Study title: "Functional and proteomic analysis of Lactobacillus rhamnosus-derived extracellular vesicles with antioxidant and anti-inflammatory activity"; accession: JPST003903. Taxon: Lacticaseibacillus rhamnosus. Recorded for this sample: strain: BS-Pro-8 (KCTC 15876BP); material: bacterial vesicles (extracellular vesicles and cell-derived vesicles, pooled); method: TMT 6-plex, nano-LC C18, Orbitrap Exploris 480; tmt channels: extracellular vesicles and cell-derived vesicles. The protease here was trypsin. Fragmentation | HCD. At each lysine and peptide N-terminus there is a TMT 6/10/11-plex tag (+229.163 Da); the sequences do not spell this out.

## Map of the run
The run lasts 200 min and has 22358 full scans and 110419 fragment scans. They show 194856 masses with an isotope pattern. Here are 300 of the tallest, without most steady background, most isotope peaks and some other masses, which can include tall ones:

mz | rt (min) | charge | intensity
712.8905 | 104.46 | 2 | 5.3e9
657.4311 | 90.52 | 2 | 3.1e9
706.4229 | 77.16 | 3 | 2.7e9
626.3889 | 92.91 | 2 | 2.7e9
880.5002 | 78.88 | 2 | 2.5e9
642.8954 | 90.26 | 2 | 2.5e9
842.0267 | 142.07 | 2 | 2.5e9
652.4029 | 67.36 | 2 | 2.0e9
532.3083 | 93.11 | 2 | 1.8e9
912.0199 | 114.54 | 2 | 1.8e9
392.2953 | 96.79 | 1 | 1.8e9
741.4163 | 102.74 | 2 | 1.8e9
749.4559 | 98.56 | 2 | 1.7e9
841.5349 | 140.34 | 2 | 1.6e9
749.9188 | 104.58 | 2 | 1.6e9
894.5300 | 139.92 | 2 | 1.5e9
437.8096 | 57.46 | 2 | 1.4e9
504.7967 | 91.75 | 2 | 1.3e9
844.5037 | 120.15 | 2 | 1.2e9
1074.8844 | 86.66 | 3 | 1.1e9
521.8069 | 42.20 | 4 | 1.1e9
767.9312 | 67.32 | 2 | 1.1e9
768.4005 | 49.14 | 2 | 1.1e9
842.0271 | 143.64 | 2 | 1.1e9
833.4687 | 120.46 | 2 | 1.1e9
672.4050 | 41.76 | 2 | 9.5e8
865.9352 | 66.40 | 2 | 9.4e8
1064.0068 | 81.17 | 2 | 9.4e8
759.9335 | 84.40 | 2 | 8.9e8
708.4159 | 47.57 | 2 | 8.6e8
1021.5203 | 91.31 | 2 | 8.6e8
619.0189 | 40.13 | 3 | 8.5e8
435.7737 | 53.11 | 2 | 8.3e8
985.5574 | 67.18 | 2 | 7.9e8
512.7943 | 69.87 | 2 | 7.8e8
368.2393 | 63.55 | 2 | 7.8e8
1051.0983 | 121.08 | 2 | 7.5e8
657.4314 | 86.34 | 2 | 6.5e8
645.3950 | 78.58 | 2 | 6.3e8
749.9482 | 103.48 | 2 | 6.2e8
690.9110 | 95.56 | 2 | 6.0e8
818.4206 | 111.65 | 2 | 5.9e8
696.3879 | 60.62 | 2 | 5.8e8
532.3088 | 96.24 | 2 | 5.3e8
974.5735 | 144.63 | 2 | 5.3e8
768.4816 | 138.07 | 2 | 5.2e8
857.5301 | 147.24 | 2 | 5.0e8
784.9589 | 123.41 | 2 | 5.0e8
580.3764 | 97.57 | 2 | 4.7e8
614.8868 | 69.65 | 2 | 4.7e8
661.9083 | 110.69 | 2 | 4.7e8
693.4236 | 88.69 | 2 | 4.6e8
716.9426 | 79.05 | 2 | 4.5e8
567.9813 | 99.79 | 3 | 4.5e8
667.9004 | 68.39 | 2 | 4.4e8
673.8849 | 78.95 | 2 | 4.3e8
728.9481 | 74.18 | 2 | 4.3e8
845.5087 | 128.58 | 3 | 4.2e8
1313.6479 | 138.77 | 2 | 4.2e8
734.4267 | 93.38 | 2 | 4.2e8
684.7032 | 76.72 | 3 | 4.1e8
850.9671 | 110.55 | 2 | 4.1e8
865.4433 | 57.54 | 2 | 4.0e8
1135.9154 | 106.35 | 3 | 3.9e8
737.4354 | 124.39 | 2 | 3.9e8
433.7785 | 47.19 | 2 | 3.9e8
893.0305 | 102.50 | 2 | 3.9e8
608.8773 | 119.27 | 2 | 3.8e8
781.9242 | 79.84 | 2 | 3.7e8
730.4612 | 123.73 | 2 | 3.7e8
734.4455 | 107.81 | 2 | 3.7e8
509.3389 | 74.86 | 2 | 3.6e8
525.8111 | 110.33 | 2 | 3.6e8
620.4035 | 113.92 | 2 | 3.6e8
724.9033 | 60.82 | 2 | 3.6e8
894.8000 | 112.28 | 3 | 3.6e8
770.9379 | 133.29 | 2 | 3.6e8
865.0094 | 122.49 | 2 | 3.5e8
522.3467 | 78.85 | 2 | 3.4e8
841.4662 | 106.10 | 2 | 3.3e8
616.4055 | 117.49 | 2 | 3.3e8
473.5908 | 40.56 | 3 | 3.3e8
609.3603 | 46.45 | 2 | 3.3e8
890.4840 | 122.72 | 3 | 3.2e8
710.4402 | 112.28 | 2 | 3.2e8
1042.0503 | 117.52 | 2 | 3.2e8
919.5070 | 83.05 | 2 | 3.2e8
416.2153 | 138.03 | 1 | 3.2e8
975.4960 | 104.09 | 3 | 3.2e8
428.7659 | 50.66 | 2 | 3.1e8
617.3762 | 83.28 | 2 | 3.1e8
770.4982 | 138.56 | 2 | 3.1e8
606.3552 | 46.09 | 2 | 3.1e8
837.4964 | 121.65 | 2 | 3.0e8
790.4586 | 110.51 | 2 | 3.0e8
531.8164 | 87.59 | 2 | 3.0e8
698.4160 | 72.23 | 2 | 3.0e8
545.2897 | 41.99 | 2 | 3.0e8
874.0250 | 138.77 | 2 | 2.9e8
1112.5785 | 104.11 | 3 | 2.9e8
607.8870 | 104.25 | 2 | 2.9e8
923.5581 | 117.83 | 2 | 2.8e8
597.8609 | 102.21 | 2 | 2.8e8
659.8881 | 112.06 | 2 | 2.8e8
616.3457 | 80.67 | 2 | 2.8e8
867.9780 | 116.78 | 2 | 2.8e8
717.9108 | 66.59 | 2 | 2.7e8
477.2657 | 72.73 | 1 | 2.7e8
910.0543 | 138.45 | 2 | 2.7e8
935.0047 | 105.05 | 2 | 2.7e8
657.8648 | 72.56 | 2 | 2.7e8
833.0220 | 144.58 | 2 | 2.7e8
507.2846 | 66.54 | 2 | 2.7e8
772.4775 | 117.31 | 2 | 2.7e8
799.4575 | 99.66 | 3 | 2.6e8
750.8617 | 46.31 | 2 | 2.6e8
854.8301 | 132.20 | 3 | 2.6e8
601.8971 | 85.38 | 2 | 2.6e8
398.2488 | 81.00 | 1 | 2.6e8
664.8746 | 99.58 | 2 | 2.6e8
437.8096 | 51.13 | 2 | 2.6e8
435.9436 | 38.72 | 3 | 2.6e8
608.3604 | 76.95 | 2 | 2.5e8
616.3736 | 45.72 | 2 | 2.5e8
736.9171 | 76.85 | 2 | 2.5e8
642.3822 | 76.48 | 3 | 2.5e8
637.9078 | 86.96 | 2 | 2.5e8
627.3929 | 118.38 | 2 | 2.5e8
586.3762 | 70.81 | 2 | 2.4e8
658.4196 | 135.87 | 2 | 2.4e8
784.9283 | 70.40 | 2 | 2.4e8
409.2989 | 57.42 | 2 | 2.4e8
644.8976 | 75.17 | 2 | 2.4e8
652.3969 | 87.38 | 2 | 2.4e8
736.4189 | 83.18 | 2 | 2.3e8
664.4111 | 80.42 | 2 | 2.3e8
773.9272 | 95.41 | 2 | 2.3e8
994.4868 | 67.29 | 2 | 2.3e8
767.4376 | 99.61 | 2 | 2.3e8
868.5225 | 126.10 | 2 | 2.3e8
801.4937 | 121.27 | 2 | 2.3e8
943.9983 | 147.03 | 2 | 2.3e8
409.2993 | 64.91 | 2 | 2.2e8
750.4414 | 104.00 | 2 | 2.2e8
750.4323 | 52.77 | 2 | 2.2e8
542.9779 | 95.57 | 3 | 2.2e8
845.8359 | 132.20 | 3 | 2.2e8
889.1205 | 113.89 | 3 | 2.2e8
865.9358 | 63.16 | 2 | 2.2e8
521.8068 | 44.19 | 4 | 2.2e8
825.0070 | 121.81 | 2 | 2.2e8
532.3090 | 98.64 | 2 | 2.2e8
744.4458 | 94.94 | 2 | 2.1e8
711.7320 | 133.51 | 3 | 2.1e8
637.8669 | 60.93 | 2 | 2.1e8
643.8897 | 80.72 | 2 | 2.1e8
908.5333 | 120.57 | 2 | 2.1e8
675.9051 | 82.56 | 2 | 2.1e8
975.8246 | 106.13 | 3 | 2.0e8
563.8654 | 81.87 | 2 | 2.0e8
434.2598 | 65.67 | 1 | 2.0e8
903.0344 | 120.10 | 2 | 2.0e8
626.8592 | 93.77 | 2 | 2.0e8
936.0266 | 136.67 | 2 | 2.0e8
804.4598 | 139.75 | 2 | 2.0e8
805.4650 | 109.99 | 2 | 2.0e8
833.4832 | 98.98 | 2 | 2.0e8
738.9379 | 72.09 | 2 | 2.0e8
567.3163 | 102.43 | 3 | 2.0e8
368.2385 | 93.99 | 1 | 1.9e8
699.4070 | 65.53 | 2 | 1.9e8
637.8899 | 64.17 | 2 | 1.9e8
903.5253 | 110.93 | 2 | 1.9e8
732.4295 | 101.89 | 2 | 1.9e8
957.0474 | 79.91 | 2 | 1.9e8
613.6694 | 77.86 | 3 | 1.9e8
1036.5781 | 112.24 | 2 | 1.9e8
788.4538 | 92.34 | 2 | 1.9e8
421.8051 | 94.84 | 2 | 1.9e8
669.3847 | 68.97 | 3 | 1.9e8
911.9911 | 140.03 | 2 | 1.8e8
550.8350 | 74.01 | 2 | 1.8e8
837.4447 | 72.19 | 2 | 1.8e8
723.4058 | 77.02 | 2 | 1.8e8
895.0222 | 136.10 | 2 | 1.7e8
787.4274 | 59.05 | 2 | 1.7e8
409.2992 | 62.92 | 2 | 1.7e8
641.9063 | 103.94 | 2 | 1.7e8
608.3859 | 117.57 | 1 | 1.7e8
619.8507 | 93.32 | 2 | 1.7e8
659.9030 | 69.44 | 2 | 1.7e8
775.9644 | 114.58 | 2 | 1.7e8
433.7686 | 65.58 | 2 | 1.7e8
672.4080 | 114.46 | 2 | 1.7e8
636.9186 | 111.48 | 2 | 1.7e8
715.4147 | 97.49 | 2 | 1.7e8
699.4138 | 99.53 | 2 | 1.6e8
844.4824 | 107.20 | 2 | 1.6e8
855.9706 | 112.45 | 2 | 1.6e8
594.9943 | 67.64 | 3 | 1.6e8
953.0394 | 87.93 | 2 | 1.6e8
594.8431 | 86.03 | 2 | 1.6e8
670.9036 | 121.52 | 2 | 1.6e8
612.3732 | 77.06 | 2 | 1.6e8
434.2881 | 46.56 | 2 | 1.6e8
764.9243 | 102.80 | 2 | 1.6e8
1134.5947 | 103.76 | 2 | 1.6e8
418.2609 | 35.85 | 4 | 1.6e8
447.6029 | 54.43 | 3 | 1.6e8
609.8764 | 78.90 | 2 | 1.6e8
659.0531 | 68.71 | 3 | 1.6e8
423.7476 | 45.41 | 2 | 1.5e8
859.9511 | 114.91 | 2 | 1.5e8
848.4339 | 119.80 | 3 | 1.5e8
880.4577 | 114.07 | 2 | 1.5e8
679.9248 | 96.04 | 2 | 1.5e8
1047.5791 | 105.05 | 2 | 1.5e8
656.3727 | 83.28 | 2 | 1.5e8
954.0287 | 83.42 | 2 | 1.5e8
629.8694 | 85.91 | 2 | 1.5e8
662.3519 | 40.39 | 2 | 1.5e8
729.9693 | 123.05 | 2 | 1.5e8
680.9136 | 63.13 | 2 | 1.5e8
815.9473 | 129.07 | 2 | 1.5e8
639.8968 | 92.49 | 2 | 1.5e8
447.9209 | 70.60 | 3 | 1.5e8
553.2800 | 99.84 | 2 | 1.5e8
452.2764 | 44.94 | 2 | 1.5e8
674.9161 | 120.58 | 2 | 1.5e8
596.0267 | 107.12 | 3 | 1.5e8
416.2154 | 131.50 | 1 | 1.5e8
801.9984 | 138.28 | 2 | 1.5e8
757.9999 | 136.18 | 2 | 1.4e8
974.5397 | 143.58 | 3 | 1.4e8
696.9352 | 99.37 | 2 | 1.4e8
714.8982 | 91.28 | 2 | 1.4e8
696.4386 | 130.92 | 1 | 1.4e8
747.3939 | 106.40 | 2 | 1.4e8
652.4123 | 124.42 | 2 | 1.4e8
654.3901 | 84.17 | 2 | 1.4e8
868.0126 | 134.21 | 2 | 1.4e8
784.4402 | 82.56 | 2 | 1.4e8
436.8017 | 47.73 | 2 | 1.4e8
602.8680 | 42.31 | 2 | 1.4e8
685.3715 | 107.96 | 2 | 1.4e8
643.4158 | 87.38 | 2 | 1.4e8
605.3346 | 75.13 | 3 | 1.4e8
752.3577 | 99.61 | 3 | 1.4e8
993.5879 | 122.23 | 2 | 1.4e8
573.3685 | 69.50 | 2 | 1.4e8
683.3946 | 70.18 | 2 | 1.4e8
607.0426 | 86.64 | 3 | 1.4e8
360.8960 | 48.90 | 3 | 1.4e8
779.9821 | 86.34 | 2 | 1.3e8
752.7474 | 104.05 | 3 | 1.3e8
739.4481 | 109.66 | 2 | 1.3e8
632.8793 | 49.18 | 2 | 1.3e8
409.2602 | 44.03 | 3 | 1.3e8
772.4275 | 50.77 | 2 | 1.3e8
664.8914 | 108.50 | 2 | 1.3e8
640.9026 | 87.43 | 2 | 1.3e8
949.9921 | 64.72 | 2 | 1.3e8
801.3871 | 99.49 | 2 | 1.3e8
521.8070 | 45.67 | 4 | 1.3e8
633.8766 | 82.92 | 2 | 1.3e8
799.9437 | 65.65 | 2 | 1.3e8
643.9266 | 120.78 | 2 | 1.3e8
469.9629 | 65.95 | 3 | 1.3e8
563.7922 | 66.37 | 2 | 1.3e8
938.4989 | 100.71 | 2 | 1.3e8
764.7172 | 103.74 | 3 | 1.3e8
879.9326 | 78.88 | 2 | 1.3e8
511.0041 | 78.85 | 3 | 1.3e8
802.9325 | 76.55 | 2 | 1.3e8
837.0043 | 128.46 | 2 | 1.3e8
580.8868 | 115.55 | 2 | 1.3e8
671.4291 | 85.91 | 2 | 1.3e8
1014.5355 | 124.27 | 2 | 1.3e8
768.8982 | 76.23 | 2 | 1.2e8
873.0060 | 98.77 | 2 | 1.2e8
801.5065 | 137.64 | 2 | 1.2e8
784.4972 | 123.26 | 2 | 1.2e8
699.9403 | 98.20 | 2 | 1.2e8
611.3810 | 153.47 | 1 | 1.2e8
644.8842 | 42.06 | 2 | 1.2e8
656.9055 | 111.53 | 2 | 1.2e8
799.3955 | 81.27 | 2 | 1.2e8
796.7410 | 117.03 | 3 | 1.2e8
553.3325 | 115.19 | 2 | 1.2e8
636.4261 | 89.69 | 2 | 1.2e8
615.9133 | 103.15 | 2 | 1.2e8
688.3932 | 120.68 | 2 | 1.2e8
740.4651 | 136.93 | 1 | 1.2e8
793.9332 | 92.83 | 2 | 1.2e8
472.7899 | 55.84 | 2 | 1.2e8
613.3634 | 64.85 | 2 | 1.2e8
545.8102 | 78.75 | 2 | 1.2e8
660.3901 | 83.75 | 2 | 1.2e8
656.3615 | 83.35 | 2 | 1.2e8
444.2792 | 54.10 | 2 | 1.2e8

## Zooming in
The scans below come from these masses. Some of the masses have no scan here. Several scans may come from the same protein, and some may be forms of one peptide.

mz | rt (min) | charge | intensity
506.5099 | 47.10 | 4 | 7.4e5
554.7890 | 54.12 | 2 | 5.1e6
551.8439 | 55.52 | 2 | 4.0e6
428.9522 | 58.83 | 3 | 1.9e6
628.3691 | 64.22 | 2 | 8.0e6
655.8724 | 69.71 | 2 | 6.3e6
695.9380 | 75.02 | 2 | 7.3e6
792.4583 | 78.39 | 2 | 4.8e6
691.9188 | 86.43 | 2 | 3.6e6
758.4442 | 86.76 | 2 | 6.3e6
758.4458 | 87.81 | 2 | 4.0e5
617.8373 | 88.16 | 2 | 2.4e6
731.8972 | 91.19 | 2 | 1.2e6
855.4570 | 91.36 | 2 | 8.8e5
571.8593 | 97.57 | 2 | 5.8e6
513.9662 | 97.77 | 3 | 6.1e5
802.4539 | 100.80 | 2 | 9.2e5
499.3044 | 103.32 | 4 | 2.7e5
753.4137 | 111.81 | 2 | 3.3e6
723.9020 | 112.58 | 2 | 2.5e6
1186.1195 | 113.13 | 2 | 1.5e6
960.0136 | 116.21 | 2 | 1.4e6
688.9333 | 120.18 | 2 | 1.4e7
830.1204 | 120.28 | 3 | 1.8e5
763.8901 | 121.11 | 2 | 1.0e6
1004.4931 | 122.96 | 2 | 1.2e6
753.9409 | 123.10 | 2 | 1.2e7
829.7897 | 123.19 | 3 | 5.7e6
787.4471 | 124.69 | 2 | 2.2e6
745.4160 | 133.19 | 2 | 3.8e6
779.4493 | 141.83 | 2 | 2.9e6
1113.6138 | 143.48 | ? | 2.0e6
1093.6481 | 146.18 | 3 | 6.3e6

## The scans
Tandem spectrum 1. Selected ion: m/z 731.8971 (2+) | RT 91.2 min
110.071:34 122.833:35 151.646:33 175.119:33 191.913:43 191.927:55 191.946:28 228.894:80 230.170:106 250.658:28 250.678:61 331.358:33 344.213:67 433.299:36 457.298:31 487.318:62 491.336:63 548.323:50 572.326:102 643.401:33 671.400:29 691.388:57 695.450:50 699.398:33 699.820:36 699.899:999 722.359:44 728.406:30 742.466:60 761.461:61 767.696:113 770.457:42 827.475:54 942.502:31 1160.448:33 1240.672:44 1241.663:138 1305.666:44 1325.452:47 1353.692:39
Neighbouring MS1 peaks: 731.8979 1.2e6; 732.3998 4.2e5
Likeliest peptide: NLDVVM(+15.99)GLSNR (probable)
Protein: Septum site-determining protein MinD (minD, A0AAP8LWZ1)
Fragment annotation: y1 at 175.12; b1 at 344.21; b2 at 457.30; b3 at 572.33; b4 at 671.40; b5 at 770.46; y7-CH4SO at 728.41; y8-CH4SO at 827.48; y9-CH4SO at 942.50; a4 at 643.40; a5 at 742.47; precursor-CH4SO++ at 699.90; tag ion at 230.17

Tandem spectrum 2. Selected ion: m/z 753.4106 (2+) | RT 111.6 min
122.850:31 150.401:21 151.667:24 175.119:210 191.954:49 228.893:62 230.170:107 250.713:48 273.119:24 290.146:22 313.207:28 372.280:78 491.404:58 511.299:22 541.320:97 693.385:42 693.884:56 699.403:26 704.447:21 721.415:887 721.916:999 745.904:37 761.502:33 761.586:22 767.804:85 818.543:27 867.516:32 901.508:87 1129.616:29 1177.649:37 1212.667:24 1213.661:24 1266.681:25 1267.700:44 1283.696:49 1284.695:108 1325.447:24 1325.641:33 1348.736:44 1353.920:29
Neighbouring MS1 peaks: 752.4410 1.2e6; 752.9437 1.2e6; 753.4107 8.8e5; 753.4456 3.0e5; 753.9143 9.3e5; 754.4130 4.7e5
Likeliest peptide: M(+15.99)IDNVITAIDR (probable)
Protein: D-alanine--D-alanyl carrier protein ligase (dltA, P35854)
Fragment annotation: y1 at 175.12; y2 at 290.15; y8 at 901.51; y10 at 1129.62; y2-NH3 at 273.12; b3-CH4SO at 541.32; b6-CH4SO at 867.52; precursor-CH4SO++ at 721.42; tag ion at 230.17; precursor-CH4SO++ isotope at 721.92

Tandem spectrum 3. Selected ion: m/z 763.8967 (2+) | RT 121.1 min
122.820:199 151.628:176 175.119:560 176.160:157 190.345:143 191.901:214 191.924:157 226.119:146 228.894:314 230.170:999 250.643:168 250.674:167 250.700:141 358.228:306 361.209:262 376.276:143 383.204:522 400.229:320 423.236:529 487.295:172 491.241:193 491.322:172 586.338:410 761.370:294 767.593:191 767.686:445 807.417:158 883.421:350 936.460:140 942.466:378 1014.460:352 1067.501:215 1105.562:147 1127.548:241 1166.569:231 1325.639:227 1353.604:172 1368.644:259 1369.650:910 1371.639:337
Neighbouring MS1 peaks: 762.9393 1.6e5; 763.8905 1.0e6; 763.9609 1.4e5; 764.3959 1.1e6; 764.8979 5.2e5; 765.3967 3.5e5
Likeliest peptide: MVMEYMIPQR (probable)
Protein: D-alanine--D-alanyl carrier protein ligase (dltA, P35854)
Fragment annotation: y1 at 175.12; y3 at 400.23; y6 at 807.42; y7 at 936.46; y8 at 1067.50; y9 at 1166.57; b1 at 361.21; b5 at 883.42; b6 at 1014.46; b7 at 1127.55; y3-NH3 at 383.20; tag ion at 230.17

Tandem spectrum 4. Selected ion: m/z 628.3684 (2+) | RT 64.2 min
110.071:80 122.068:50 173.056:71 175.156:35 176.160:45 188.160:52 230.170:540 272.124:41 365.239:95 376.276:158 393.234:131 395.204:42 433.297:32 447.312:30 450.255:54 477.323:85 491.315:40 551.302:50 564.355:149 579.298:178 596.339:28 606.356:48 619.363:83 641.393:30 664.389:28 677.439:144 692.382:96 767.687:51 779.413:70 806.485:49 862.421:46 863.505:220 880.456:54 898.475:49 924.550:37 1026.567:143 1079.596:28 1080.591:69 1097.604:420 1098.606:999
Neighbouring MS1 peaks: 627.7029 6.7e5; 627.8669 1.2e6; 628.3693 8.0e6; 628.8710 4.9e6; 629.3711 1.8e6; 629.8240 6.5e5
Likeliest peptide: YGELSTK (secure)
Protein: Probable tRNA sulfurtransferase (thiI, A0AAP8J2U5)
Fragment annotation: y1 at 376.28; y2 at 477.32; y3 at 564.36; y4 at 677.44; y5 at 806.49; y6 at 863.51; b1 at 393.23; b2 at 450.26; b3 at 579.30; b4 at 692.38; b5 at 779.41; b6 at 880.46; a1 at 365.24; a3 at 551.30; a4 at 664.39; precursor-H2O++ at 619.36; tag ion at 230.17

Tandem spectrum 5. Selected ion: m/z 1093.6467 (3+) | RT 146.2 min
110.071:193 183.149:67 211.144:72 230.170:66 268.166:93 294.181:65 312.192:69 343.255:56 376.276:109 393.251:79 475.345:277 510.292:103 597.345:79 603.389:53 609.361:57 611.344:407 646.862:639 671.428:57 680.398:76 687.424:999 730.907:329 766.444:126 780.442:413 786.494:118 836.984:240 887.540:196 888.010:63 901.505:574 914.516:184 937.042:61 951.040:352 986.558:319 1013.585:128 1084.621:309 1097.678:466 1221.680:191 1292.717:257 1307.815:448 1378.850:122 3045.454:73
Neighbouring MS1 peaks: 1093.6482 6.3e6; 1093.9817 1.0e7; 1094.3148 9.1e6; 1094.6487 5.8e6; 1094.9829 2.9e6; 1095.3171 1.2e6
Likeliest peptide: ITQVQDVAHAPAVIEVAPLPITVPDVK (secure)
Protein: D-alanine--D-alanyl carrier protein ligase (dltA, P35854)
Fragment annotation: y1 at 376.28; y2 at 475.35; y4 at 687.42; y5 at 786.49; y6 at 887.54; y8 at 1097.68; y10 at 1307.82; y11 at 1378.85; b1 at 343.26; b4 at 671.43; b6 at 914.52; b7 at 1013.59; b8 at 1084.62; b9 at 1221.68; b9++ at 611.34; b10 at 1292.72; b10++ at 646.86; b12++ at 730.91; b13++ at 780.44; b14++ at 836.98; b15++ at 901.51; b16++ at 951.04; b17++ at 986.56; int(PL-CO) at 183.15; int(PL) at 211.14; int(PAV) at 268.17; int(PIT-H2O) at 294.18; int(PIT) at 312.19; int(PAVIE) at 510.29; int(PAVIEV) at 609.36; immonium H at 110.07; tag ion at 230.17

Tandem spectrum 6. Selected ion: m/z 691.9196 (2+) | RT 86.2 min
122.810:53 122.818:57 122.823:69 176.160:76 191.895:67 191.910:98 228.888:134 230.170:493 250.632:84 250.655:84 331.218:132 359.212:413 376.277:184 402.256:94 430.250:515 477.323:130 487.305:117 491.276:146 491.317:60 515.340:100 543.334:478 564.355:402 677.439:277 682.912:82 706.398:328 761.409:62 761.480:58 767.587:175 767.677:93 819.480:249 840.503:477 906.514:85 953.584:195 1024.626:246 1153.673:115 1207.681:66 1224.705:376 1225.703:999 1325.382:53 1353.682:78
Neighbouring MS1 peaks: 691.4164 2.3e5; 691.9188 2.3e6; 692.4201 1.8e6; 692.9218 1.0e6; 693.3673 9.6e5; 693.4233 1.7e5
Likeliest peptide: EAIYLSTK (secure)
Protein: Probable tRNA sulfurtransferase (thiI, A0AAP8J2U5)
Fragment annotation: y1 at 376.28; y2 at 477.32; y3 at 564.36; y4 at 677.44; y5 at 840.50; y6 at 953.58; y7 at 1024.63; b1 at 359.21; b2 at 430.25; b3 at 543.33; b4 at 706.40; b5 at 819.48; b6 at 906.51; a1 at 331.22; a2 at 402.26; a3 at 515.34; precursor-H2O++ at 682.91; tag ion at 230.17

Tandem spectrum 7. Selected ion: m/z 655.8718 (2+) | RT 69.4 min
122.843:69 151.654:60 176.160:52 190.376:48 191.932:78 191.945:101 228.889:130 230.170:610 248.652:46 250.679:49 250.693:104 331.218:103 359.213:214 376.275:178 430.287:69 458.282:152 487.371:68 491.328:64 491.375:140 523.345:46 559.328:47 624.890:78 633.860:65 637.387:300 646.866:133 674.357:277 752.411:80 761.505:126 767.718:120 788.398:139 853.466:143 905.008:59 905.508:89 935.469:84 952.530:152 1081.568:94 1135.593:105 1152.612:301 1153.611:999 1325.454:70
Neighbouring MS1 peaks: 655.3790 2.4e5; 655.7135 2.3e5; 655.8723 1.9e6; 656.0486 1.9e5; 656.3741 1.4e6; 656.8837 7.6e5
Likeliest peptide: EVTDNFK (secure)
Protein: D-alanine--D-alanyl carrier protein ligase (dltA, P35854)
Fragment annotation: y1 at 376.28; y2 at 523.35; y3 at 637.39; y4 at 752.41; y5 at 853.47; y6 at 952.53; b1 at 359.21; b2 at 458.28; b3 at 559.33; b4 at 674.36; b5 at 788.40; b6 at 935.47; a1 at 331.22; a2 at 430.29; precursor-H2O++ at 646.87; tag ion at 230.17

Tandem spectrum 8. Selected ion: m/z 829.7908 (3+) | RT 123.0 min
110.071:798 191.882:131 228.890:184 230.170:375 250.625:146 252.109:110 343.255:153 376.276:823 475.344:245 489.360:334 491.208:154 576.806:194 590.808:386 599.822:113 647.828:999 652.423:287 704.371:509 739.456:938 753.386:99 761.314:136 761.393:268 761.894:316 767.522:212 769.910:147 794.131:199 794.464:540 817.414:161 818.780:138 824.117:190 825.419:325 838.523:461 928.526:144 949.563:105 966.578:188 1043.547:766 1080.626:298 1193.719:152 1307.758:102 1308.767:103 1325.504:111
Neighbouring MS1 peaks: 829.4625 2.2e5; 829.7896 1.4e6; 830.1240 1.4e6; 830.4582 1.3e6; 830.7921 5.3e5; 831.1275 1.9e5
Likeliest peptide: IELEDVDHNLNQVSYIK (secure)
Protein: D-alanine--D-alanyl carrier protein ligase (dltA, P35854)
Fragment annotation: y1 at 376.28; y2 at 489.36; y3 at 652.42; y4 at 739.46; y5 at 838.52; y6 at 966.58; y7 at 1080.63; y8 at 1193.72; y9 at 1307.76; b1 at 343.26; b6 at 928.53; b7 at 1043.55; b8++ at 590.81; b9++ at 647.83; b10++ at 704.37; b11++ at 761.39; b12++ at 825.42; y6-NH3 at 949.56; precursor-NH3+++ at 824.12; int(HN) at 252.11; immonium H at 110.07; tag ion at 230.17; b11++ isotope at 761.89; y9 isotope at 1308.77

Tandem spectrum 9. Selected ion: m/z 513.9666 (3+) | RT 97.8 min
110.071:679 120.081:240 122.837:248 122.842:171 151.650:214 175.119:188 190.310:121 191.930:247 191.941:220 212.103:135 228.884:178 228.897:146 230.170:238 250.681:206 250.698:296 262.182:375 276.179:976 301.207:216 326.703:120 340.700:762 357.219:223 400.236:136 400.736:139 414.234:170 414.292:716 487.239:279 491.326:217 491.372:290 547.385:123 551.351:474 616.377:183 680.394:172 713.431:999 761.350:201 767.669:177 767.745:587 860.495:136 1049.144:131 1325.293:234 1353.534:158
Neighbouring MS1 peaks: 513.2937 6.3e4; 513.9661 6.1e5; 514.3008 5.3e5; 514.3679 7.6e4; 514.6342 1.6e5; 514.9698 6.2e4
Likeliest peptide: ALHEFPNLTIR (secure)
Protein: Probable tRNA sulfurtransferase (thiI, A0AAP8J2U5)
Fragment annotation: y1 at 175.12; y5 at 616.38; y6 at 713.43; y6++ at 357.22; y7 at 860.50; b1 at 301.21; b2 at 414.29; b3 at 551.35; b3++ at 276.18; b4 at 680.39; b4++ at 340.70; b5++ at 414.23; int(PN) at 212.10; immonium H at 110.07; immonium F at 120.08; tag ion at 230.17

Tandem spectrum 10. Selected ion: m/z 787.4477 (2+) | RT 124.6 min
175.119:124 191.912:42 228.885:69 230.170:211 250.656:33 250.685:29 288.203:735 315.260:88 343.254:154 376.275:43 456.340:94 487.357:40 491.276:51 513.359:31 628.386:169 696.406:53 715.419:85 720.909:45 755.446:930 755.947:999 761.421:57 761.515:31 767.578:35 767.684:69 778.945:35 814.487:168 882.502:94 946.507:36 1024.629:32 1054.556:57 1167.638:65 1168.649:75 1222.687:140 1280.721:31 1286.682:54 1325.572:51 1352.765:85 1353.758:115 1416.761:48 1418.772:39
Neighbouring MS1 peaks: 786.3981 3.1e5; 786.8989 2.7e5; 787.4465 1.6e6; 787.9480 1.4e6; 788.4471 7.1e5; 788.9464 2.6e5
Likeliest peptide: LLGDSVPLM(+15.99)DIR (secure)
Protein: Septum site-determining protein MinD (minD, A0AAP8LWZ1)
Fragment annotation: y1 at 175.12; y2 at 288.20; y8 at 946.51; b1 at 343.25; b2 at 456.34; b3 at 513.36; b4 at 628.39; b5 at 715.42; b6 at 814.49; b8 at 1024.63; b10 at 1286.68; y6-CH4SO at 696.41; y8-CH4SO at 882.50; y10-CH4SO at 1054.56; y11-CH4SO at 1167.64; b10-CH4SO at 1222.69; a1 at 315.26; precursor-CH4SO++ at 755.45; tag ion at 230.17; precursor-CH4SO++ isotope at 755.95; y11-CH4SO isotope at 1168.65

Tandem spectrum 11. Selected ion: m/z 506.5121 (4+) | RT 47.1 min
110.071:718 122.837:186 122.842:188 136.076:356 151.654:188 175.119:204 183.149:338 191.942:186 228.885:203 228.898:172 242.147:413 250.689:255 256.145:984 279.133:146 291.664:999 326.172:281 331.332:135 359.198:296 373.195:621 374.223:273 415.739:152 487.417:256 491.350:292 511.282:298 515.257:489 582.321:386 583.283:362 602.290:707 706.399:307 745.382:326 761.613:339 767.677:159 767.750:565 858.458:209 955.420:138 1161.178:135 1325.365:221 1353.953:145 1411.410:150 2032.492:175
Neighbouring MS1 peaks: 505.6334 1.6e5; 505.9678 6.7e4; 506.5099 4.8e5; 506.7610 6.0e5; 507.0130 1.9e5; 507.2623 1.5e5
Likeliest peptide: SGHAYIPIDTHSPNER (secure)
Protein: D-alanine--D-alanyl carrier protein ligase (dltA, P35854)
Fragment annotation: y1 at 175.12; y4 at 515.26; y5 at 602.29; y8 at 955.42; y10++ at 583.28; b2 at 374.22; b3 at 511.28; b3++ at 256.15; b4 at 582.32; b4++ at 291.66; b5 at 745.38; b5++ at 373.20; int(PID) at 326.17; immonium H at 110.07; immonium Y at 136.08

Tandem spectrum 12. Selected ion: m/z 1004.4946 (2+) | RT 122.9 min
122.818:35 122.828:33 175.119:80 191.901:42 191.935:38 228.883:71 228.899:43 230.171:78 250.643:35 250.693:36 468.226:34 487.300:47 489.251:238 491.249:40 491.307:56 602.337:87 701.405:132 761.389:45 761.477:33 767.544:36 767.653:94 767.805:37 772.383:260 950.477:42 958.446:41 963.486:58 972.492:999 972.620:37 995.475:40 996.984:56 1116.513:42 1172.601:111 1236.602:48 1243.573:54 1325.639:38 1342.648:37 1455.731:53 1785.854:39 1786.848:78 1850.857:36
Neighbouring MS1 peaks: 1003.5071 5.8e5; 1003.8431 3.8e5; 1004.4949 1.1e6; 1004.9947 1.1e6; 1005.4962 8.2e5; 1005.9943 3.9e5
Likeliest peptide: SGDLVTM(+15.99)TADGMVFYR (probable)
Protein: D-alanine--D-alanyl carrier protein ligase (dltA, P35854)
Fragment annotation: y1 at 175.12; y6 at 772.38; y8 at 958.45; b3 at 489.25; b4 at 602.34; b5 at 701.41; b10 at 1236.60; y3-NH3 at 468.23; y11-CH4SO at 1243.57; y12-CH4SO at 1342.65; y13-CH4SO at 1455.73; b10-CH4SO at 1172.60; precursor-CH4SO++ at 972.49; tag ion at 230.17

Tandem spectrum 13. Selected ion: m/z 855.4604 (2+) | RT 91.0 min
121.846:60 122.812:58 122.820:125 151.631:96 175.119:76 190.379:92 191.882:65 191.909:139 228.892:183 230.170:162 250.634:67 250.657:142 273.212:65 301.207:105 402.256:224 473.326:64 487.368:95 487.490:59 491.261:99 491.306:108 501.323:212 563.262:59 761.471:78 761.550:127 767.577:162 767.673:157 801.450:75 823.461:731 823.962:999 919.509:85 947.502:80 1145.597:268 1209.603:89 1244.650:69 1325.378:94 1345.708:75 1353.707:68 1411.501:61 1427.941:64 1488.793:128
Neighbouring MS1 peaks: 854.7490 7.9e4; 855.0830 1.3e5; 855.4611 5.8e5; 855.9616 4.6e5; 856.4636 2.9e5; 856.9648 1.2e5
Likeliest peptide: ATVPEGYLM(+15.99)TVQR (favoured)
Protein: Probable tRNA sulfurtransferase (thiI, A0AAP8J2U5), if the peptide is right
Fragment annotation: y1 at 175.12; y10 at 1209.60; b1 at 301.21; b2 at 402.26; b3 at 501.32; b7 at 947.50; y10-CH4SO at 1145.60; y12-CH4SO at 1345.71; a1 at 273.21; a3 at 473.33; a7 at 919.51; precursor-CH4SO++ at 823.46; tag ion at 230.17; precursor-CH4SO++ isotope at 823.96

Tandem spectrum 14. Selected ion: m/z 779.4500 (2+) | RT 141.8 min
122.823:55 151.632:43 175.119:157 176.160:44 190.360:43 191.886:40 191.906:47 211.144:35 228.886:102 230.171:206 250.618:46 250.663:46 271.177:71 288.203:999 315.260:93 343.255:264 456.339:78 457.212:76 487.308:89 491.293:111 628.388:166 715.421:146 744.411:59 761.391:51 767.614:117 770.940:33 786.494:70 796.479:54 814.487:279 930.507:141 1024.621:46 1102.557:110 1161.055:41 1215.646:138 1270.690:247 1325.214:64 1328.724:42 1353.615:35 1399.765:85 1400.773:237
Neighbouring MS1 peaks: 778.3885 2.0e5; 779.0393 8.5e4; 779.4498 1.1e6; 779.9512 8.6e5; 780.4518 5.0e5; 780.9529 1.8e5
Against scan 10, the neutral mass is about 16.00 Da lighter. The peaks in common include that scan's b1, b2, b4, b5, b6, b8, y1 and y2. Moved by the same mass: scan 10's b10 to 1270.69, y8 to 930.51.
Likeliest peptide: LLGDSVPLMDIR (secure)
Protein: Septum site-determining protein MinD (minD, A0AAP8LWZ1)
Fragment annotation: y1 at 175.12; y2 at 288.20; y6 at 744.41; y8 at 930.51; y10 at 1102.56; y11 at 1215.65; b1 at 343.26; b2 at 456.34; b4 at 628.39; b5 at 715.42; b6 at 814.49; b8 at 1024.62; b10 at 1270.69; y2-NH3 at 271.18; b6-H2O at 796.48; a1 at 315.26; a6 at 786.49; precursor-NH3++ at 770.94; int(PL) at 211.14; int(PLMD) at 457.21; tag ion at 230.17

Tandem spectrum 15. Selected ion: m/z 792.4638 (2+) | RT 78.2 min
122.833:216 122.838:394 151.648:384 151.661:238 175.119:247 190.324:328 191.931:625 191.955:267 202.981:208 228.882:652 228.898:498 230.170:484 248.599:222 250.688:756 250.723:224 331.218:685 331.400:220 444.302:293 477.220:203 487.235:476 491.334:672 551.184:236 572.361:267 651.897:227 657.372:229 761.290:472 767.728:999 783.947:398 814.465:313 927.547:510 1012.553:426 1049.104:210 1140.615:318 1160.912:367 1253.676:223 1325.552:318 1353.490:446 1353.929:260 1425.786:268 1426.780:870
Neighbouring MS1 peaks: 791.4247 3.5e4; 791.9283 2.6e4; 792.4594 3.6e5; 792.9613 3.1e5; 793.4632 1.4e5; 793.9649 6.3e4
Likeliest peptide: TIQGAGGLPVGTAGR (probable)
Protein: Probable tRNA sulfurtransferase (thiI, A0AAP8J2U5)
Fragment annotation: y1 at 175.12; y7 at 657.37; y12 at 1012.55; y13 at 1140.62; b1 at 331.22; b2 at 444.30; b3 at 572.36; b7 at 814.47; b8 at 927.55; precursor-NH3++ at 783.95; tag ion at 230.17

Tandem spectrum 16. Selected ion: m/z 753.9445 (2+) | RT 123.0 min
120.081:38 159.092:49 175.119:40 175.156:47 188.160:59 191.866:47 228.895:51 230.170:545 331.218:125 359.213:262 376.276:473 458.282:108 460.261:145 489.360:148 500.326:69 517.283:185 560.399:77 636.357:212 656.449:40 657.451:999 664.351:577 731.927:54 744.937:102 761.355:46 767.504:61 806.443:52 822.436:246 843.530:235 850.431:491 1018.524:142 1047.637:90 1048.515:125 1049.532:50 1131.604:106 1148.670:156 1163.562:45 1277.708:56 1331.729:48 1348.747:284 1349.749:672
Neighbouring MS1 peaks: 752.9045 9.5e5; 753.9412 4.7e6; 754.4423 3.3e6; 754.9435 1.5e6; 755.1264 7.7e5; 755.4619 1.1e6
Likeliest peptide: ETGFWPAIK (secure)
Protein: DUF805 domain-containing protein (CYJ91_05570, A0AAP8LW37)
Fragment annotation: y1 at 376.28; y2 at 489.36; y3 at 560.40; y4 at 657.45; y5 at 843.53; y8 at 1148.67; b1 at 359.21; b2 at 460.26; b3 at 517.28; b4 at 664.35; b5 at 850.43; b7 at 1018.52; b8 at 1131.60; a1 at 331.22; a4 at 636.36; a5 at 822.44; precursor-H2O++ at 744.94; immonium F at 120.08; immonium W at 159.09; tag ion at 230.17

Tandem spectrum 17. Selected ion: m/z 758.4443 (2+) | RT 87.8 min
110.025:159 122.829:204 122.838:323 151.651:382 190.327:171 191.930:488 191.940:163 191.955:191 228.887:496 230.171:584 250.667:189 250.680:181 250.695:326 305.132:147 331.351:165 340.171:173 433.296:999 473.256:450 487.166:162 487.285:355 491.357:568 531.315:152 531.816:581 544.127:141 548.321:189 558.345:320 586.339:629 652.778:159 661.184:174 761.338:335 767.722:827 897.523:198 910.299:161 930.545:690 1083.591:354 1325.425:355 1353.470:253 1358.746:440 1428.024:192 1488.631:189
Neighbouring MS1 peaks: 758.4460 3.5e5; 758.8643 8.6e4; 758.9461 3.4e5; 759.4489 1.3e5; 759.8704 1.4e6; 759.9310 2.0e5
Likeliest peptide: DQLPLTAN(+0.98)GK (secure)
Protein: D-alanine--D-alanyl carrier protein ligase (dltA, P35854)
Fragment annotation: y2 at 433.30; y3 at 548.32; y7 at 930.55; b2 at 473.26; b3 at 586.34; b6 at 897.52; b8 at 1083.59; a3 at 558.35; tag ion at 230.17

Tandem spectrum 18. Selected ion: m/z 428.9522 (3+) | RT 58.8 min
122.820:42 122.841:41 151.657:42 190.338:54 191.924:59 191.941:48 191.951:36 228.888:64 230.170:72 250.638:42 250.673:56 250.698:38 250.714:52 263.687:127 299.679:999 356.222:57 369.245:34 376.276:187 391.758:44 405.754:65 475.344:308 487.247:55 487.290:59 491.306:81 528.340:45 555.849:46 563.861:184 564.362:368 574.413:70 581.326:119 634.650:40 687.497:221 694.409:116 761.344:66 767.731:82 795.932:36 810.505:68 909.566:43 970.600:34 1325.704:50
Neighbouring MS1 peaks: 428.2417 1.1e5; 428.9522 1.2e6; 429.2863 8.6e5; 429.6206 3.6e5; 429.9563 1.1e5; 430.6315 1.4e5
Likeliest peptide: RPDLVVK (favoured)
Protein: Probable tRNA sulfurtransferase (thiI, A0AAP8J2U5), if the peptide is right
Fragment annotation: y1 at 376.28; y2 at 475.34; y3 at 574.41; y4 at 687.50; b3++ at 299.68; b4++ at 356.22; b5 at 810.51; b5++ at 405.75; b6 at 909.57; b3-NH3 at 581.33; b4-NH3 at 694.41; tag ion at 230.17

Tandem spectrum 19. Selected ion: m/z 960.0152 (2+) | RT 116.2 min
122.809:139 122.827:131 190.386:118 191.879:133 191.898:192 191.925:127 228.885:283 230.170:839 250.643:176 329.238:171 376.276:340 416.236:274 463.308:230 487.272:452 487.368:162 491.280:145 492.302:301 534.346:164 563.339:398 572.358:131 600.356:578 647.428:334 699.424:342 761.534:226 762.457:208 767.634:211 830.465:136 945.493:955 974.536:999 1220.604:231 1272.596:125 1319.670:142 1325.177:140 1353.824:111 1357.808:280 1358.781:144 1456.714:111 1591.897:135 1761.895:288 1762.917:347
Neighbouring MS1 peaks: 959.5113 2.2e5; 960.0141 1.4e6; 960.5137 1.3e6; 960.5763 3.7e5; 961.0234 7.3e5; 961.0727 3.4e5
Likeliest peptide: GEAIVMDPDDLASK (secure)
Protein: Septum site-determining protein MinD (minD, A0AAP8LWZ1)
Fragment annotation: y1 at 376.28; y2 at 463.31; y3 at 534.35; y4 at 647.43; y5 at 762.46; y7 at 974.54; y9 at 1220.60; y10 at 1319.67; b2 at 416.24; b3 at 487.27; b4 at 600.36; b5 at 699.42; b6 at 830.47; b7 at 945.49; b10 at 1272.60; b12 at 1456.71; a4 at 572.36; tag ion at 230.17

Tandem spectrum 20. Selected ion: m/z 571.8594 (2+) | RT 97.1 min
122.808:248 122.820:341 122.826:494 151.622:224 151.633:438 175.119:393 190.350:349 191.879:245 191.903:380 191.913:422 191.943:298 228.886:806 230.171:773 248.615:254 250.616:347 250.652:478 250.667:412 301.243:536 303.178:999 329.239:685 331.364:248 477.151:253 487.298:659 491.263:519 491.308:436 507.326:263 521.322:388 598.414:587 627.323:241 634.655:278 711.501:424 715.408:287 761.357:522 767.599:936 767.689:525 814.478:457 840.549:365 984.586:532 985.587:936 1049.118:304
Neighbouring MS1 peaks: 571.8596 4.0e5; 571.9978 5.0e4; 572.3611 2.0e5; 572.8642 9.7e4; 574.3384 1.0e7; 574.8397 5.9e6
Likeliest peptide: VVGLLEQR (probable)
Protein: Septum site-determining protein MinD (minD, A0AAP8LWZ1)
Fragment annotation: y1 at 175.12; y2 at 303.18; y6 at 715.41; y7 at 814.48; b1 at 329.24; b4 at 598.41; b5 at 711.50; a1 at 301.24; tag ion at 230.17

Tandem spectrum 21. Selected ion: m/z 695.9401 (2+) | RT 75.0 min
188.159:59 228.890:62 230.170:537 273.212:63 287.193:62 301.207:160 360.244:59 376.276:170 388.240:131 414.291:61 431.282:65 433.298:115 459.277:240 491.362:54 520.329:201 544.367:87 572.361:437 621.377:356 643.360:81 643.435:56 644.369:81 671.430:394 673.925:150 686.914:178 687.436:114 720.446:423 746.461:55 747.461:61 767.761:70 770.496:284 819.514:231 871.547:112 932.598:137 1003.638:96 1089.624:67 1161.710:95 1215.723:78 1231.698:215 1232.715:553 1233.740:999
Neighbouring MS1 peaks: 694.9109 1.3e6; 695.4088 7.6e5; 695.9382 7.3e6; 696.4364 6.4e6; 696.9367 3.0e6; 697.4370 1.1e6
Likeliest peptide: GTALVVTSGK (secure)
Protein: Septum site-determining protein MinD (minD, A0AAP8LWZ1)
Fragment annotation: y1 at 376.28; y2 at 433.30; y3 at 520.33; y4 at 621.38; y5 at 720.45; y6 at 819.51; y7 at 932.60; y8 at 1003.64; b1 at 287.19; b2 at 388.24; b3 at 459.28; b4 at 572.36; b5 at 671.43; b6 at 770.50; b7 at 871.55; a2 at 360.24; a3 at 431.28; a4 at 544.37; a5 at 643.44; tag ion at 230.17

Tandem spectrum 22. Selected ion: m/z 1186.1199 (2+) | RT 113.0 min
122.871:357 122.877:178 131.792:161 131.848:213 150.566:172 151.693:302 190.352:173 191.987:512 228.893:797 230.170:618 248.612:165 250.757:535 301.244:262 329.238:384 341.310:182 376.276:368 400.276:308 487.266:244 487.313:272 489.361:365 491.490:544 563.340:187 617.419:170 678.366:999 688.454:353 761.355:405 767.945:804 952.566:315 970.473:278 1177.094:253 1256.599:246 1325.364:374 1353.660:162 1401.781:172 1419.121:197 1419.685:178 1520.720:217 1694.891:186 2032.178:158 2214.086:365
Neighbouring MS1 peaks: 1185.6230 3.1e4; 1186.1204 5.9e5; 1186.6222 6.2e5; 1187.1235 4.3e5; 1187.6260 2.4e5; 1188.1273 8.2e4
Likeliest peptide: VAYDYEGTQYTYAQLK (secure)
Protein: D-alanine--D-alanyl carrier protein ligase (dltA, P35854)
Fragment annotation: y1 at 376.28; y2 at 489.36; y3 at 617.42; y4 at 688.45; y6 at 952.57; b1 at 329.24; b2 at 400.28; b3 at 563.34; b4 at 678.37; b6 at 970.47; b9 at 1256.60; b11 at 1520.72; a1 at 301.24; tag ion at 230.17

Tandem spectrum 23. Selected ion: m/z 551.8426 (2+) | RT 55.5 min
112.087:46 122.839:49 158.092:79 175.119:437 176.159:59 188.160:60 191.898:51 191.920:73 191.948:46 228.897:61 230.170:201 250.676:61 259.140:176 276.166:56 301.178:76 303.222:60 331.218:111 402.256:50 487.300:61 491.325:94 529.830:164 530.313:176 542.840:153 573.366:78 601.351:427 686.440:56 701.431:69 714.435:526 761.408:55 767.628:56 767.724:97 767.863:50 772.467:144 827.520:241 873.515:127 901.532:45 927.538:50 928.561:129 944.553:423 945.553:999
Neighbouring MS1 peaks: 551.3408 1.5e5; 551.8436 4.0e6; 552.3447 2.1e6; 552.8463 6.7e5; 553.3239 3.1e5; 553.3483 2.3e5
Likeliest peptide: TAQALITR (secure)
Protein: D-alanine--D-alanyl carrier protein ligase (dltA, P35854)
Fragment annotation: y1 at 175.12; y2 at 276.17; y5 at 573.37; y6 at 701.43; y7 at 772.47; b1 at 331.22; b2 at 402.26; b3 at 530.31; b4 at 601.35; b5 at 714.44; b6 at 827.52; b7 at 928.56; y1-NH3 at 158.09; y2-NH3 at 259.14; a1 at 303.22; a5 at 686.44; precursor-H2O++ at 542.84; immonium R-NH3 at 112.09; tag ion at 230.17

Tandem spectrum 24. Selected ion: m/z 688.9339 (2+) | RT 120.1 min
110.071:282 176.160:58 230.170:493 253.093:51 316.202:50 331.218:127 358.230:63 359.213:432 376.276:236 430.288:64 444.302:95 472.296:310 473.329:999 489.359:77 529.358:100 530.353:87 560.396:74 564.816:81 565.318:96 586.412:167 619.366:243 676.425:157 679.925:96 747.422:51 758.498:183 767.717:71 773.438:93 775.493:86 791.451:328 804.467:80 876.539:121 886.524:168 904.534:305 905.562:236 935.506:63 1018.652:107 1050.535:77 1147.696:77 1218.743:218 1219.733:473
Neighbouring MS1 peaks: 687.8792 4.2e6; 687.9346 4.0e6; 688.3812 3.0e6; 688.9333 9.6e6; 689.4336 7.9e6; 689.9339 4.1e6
Likeliest peptide: ELFATLPK (secure)
Protein: D-alanine--D-alanyl carrier protein ligase (dltA, P35854)
Fragment annotation: y1 at 376.28; y2 at 473.33; y3 at 586.41; y5 at 758.50; y6 at 905.56; y7 at 1018.65; b1 at 359.21; b2 at 472.30; b3 at 619.37; b5 at 791.45; b6 at 904.53; b5-H2O at 773.44; b6-H2O at 886.52; a1 at 331.22; a2 at 444.30; a6 at 876.54; precursor-H2O++ at 679.93; tag ion at 230.17

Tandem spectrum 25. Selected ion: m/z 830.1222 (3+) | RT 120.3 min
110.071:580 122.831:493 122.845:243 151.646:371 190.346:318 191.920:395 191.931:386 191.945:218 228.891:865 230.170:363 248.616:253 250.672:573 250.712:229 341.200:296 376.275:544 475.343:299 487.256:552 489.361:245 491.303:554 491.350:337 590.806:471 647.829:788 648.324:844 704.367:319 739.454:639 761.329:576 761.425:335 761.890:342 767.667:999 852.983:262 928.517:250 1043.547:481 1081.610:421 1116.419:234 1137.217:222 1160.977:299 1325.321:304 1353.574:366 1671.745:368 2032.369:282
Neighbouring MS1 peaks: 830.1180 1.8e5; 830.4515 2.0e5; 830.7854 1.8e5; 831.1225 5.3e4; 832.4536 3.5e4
Relative to scan 8, this peptide measures about 0.99 Da heavier. Shared peaks include that scan's b6, b7, b8++, b9++, b10++, y1, y2 and y4. Shifted by that mass, divided by the ion's charge: scan 8's b11++ to 761.89, y7 to 1081.61.
Likeliest peptide: IELEDVDHNLN(+0.98)QVSYIK (probable)
Protein: D-alanine--D-alanyl carrier protein ligase (dltA, P35854)
Fragment annotation: y1 at 376.28; y2 at 489.36; y4 at 739.45; y7 at 1081.61; b6 at 928.52; b7 at 1043.55; b8++ at 590.81; b9++ at 647.83; b10++ at 704.37; b11++ at 761.89; immonium H at 110.07; tag ion at 230.17

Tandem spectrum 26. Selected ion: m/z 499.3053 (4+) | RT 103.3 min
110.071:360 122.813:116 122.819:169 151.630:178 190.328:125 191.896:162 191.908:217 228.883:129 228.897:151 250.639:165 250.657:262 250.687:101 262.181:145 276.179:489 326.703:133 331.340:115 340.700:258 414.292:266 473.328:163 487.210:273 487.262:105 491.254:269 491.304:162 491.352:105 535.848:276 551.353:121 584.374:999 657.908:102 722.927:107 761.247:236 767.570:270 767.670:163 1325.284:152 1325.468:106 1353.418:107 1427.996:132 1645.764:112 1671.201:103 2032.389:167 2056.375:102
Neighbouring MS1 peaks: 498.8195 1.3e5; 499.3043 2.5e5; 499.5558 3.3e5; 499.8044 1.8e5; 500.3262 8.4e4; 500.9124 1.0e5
Against scan 9, the neutral mass is about 454.31 Da heavier. The peaks in common include that scan's b2, b3, b3++ and b4++. Shifted by that mass, divided by the ion's charge: scan 9's y6++ to 584.37 (y8++ here).
Likeliest peptide: ALHEFPNLTIRPK (secure)
Protein: Probable tRNA sulfurtransferase (thiI, A0AAP8J2U5)
Fragment annotation: y2 at 473.33; y7++ at 535.85; y8++ at 584.37; y9++ at 657.91; b2 at 414.29; b3 at 551.35; b3++ at 276.18; b4++ at 340.70; immonium H at 110.07

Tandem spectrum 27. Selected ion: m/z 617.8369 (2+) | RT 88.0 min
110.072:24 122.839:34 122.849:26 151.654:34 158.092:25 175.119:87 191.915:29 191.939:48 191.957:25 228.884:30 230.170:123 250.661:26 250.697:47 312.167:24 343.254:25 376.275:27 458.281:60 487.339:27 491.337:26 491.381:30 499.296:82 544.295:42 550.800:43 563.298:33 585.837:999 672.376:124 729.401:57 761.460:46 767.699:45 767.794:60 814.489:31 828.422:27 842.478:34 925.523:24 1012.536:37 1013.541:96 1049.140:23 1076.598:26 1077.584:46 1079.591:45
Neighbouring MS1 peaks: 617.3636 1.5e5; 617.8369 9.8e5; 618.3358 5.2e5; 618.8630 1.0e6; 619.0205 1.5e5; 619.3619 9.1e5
Likeliest peptide: LDVDGLM(+15.99)AR (secure)
Protein: Probable tRNA sulfurtransferase (thiI, A0AAP8J2U5)
Fragment annotation: y1 at 175.12; y5 at 563.30; b1 at 343.25; b2 at 458.28; b4 at 672.38; b5 at 729.40; b6 at 842.48; y1-NH3 at 158.09; y5-CH4SO at 499.30; y8-CH4SO at 828.42; b7-CH4SO at 925.52; a6 at 814.49; precursor-CH4SO++ at 585.84; tag ion at 230.17

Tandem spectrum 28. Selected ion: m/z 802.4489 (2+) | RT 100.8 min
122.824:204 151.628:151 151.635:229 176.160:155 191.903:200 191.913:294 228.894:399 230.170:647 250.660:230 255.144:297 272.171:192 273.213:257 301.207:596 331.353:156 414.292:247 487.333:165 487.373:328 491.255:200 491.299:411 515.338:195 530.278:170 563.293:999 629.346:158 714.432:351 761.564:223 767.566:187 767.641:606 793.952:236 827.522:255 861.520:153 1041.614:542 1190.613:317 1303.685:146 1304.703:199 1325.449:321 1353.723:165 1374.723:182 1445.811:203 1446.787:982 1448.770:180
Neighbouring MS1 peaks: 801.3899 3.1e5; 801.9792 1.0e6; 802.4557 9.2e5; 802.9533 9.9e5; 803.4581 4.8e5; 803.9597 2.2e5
Likeliest peptide: AITQAIVDQYPR (probable)
Protein: D-alanine--D-alanyl carrier protein ligase (dltA, P35854)
Fragment annotation: y2 at 272.17; y4 at 563.29; y10 at 1190.61; b1 at 301.21; b2 at 414.29; b3 at 515.34; b5 at 714.43; b6 at 827.52; b8 at 1041.61; y2-NH3 at 255.14; a1 at 273.21; tag ion at 230.17

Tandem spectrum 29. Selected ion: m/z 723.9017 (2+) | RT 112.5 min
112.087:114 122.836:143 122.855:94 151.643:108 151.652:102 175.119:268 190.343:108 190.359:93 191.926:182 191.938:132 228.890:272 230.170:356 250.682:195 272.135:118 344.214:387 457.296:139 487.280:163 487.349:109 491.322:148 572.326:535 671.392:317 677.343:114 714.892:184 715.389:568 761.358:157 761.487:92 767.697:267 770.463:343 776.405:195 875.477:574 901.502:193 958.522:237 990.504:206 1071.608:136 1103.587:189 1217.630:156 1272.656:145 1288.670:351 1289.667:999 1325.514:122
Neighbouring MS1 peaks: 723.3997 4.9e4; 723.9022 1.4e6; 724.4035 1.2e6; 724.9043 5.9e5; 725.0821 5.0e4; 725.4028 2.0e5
Relative to scan 1, this peptide measures about 15.99 Da lighter. Recurring here: that scan's b1, b2, b3, b4, b5 and y1.
Likeliest peptide: NLDVVMGLSNR (secure)
Protein: Septum site-determining protein MinD (minD, A0AAP8LWZ1)
Fragment annotation: y1 at 175.12; y6 at 677.34; y7 at 776.41; y8 at 875.48; y9 at 990.50; y10 at 1103.59; b1 at 344.21; b2 at 457.30; b3 at 572.33; b4 at 671.39; b5 at 770.46; b6 at 901.50; b7 at 958.52; b8 at 1071.61; y2-NH3 at 272.14; precursor-H2O++ at 714.89; precursor-NH3++ at 715.39; immonium R-NH3 at 112.09; tag ion at 230.17

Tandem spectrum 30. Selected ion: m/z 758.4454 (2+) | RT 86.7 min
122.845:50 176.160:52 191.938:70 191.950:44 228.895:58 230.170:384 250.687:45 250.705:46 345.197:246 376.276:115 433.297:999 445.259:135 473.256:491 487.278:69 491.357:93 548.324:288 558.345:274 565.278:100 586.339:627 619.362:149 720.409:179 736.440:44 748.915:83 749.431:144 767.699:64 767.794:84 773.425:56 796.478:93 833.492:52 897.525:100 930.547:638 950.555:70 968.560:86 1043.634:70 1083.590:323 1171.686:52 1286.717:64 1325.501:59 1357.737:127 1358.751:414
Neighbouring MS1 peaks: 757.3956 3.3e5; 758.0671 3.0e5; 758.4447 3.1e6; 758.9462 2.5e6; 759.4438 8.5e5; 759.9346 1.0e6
Same precursor as scan 17. The peaks in common include scan 17's b2, b3, b6, b8, y2, y3 and y7.
Likeliest peptide: DQLPLTAN(+0.98)GK (secure)
Protein: D-alanine--D-alanyl carrier protein ligase (dltA, P35854)
Fragment annotation: y1 at 376.28; y2 at 433.30; y3 at 548.32; y4 at 619.36; y5 at 720.41; y6 at 833.49; y7 at 930.55; y8 at 1043.63; y9 at 1171.69; b1 at 345.20; b2 at 473.26; b3 at 586.34; b5 at 796.48; b6 at 897.53; b7 at 968.56; b8 at 1083.59; b7-H2O at 950.56; a2 at 445.26; a3 at 558.35; precursor-H2O++ at 749.43; tag ion at 230.17

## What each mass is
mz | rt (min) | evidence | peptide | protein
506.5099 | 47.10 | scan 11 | SGHAYIPIDTHSPNER | dltA
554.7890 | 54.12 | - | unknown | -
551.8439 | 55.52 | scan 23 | TAQALITR | dltA
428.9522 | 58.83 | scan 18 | RPDLVVK (uncertain) | thiI, if the peptide is right
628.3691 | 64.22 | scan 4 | YGELSTK | thiI
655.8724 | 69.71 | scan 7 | EVTDNFK | dltA
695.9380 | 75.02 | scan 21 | GTALVVTSGK | minD
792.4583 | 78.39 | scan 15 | TIQGAGGLPVGTAGR | thiI
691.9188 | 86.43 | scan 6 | EAIYLSTK | thiI
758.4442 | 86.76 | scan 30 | DQLPLTAN(+0.98)GK | dltA
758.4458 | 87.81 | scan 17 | DQLPLTAN(+0.98)GK | dltA
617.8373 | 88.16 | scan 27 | LDVDGLM(+15.99)AR | thiI
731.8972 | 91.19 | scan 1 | NLDVVM(+15.99)GLSNR | minD
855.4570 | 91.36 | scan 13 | ATVPEGYLM(+15.99)TVQR (uncertain) | thiI, if the peptide is right
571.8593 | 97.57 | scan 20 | VVGLLEQR | minD
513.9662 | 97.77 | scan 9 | ALHEFPNLTIR | thiI
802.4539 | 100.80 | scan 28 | AITQAIVDQYPR | dltA
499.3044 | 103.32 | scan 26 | ALHEFPNLTIRPK | thiI
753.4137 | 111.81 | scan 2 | M(+15.99)IDNVITAIDR | dltA
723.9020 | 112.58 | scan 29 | NLDVVMGLSNR | minD
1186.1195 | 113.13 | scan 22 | VAYDYEGTQYTYAQLK | dltA
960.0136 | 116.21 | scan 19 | GEAIVMDPDDLASK | minD
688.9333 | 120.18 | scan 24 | ELFATLPK | dltA
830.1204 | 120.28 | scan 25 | IELEDVDHNLN(+0.98)QVSYIK | dltA
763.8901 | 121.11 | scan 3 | MVMEYMIPQR | dltA
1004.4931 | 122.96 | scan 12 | SGDLVTM(+15.99)TADGMVFYR | dltA
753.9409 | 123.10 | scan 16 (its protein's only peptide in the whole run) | ETGFWPAIK | DUF805 domain-containing protein (A0AAP8LW37) (rests on one peptide)
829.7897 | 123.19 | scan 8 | IELEDVDHNLNQVSYIK | dltA
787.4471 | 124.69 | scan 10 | LLGDSVPLM(+15.99)DIR | minD
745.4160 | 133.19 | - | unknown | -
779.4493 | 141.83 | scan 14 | LLGDSVPLMDIR | minD
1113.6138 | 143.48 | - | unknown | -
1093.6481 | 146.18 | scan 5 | ITQVQDVAHAPAVIEVAPLPITVPDVK | dltA

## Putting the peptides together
- Scans 1, 10, 14, 19, 20, 21 and 29: 5 peptides of Septum site-determining protein MinD (minD, A0AAP8LWZ1). These scans cover residues 2-11, 45-55, 156-163, 217-230 and 239-250 of its 265 residues.
- Scans 2, 3, 5, 7, 8, 11, 12, 17, 22, 23, 24, 25, 28 and 30: 12 peptides of D-alanine--D-alanyl carrier protein ligase (dltA, P35854). These scans cover residues 1-11, 20-35, 75-117, 219-233, 277-284, 307-318, 381-396, 410-426, 471-480 and 485-494 of its 506 residues.
- Scans 4, 6, 9, 15, 26 and 27: 6 peptides of Probable tRNA sulfurtransferase (thiI, A0AAP8J2U5). These scans cover residues 10-16, 34-46, 157-179 and 369-377 of its 405 residues. Scans 13 and 18 may belong here too.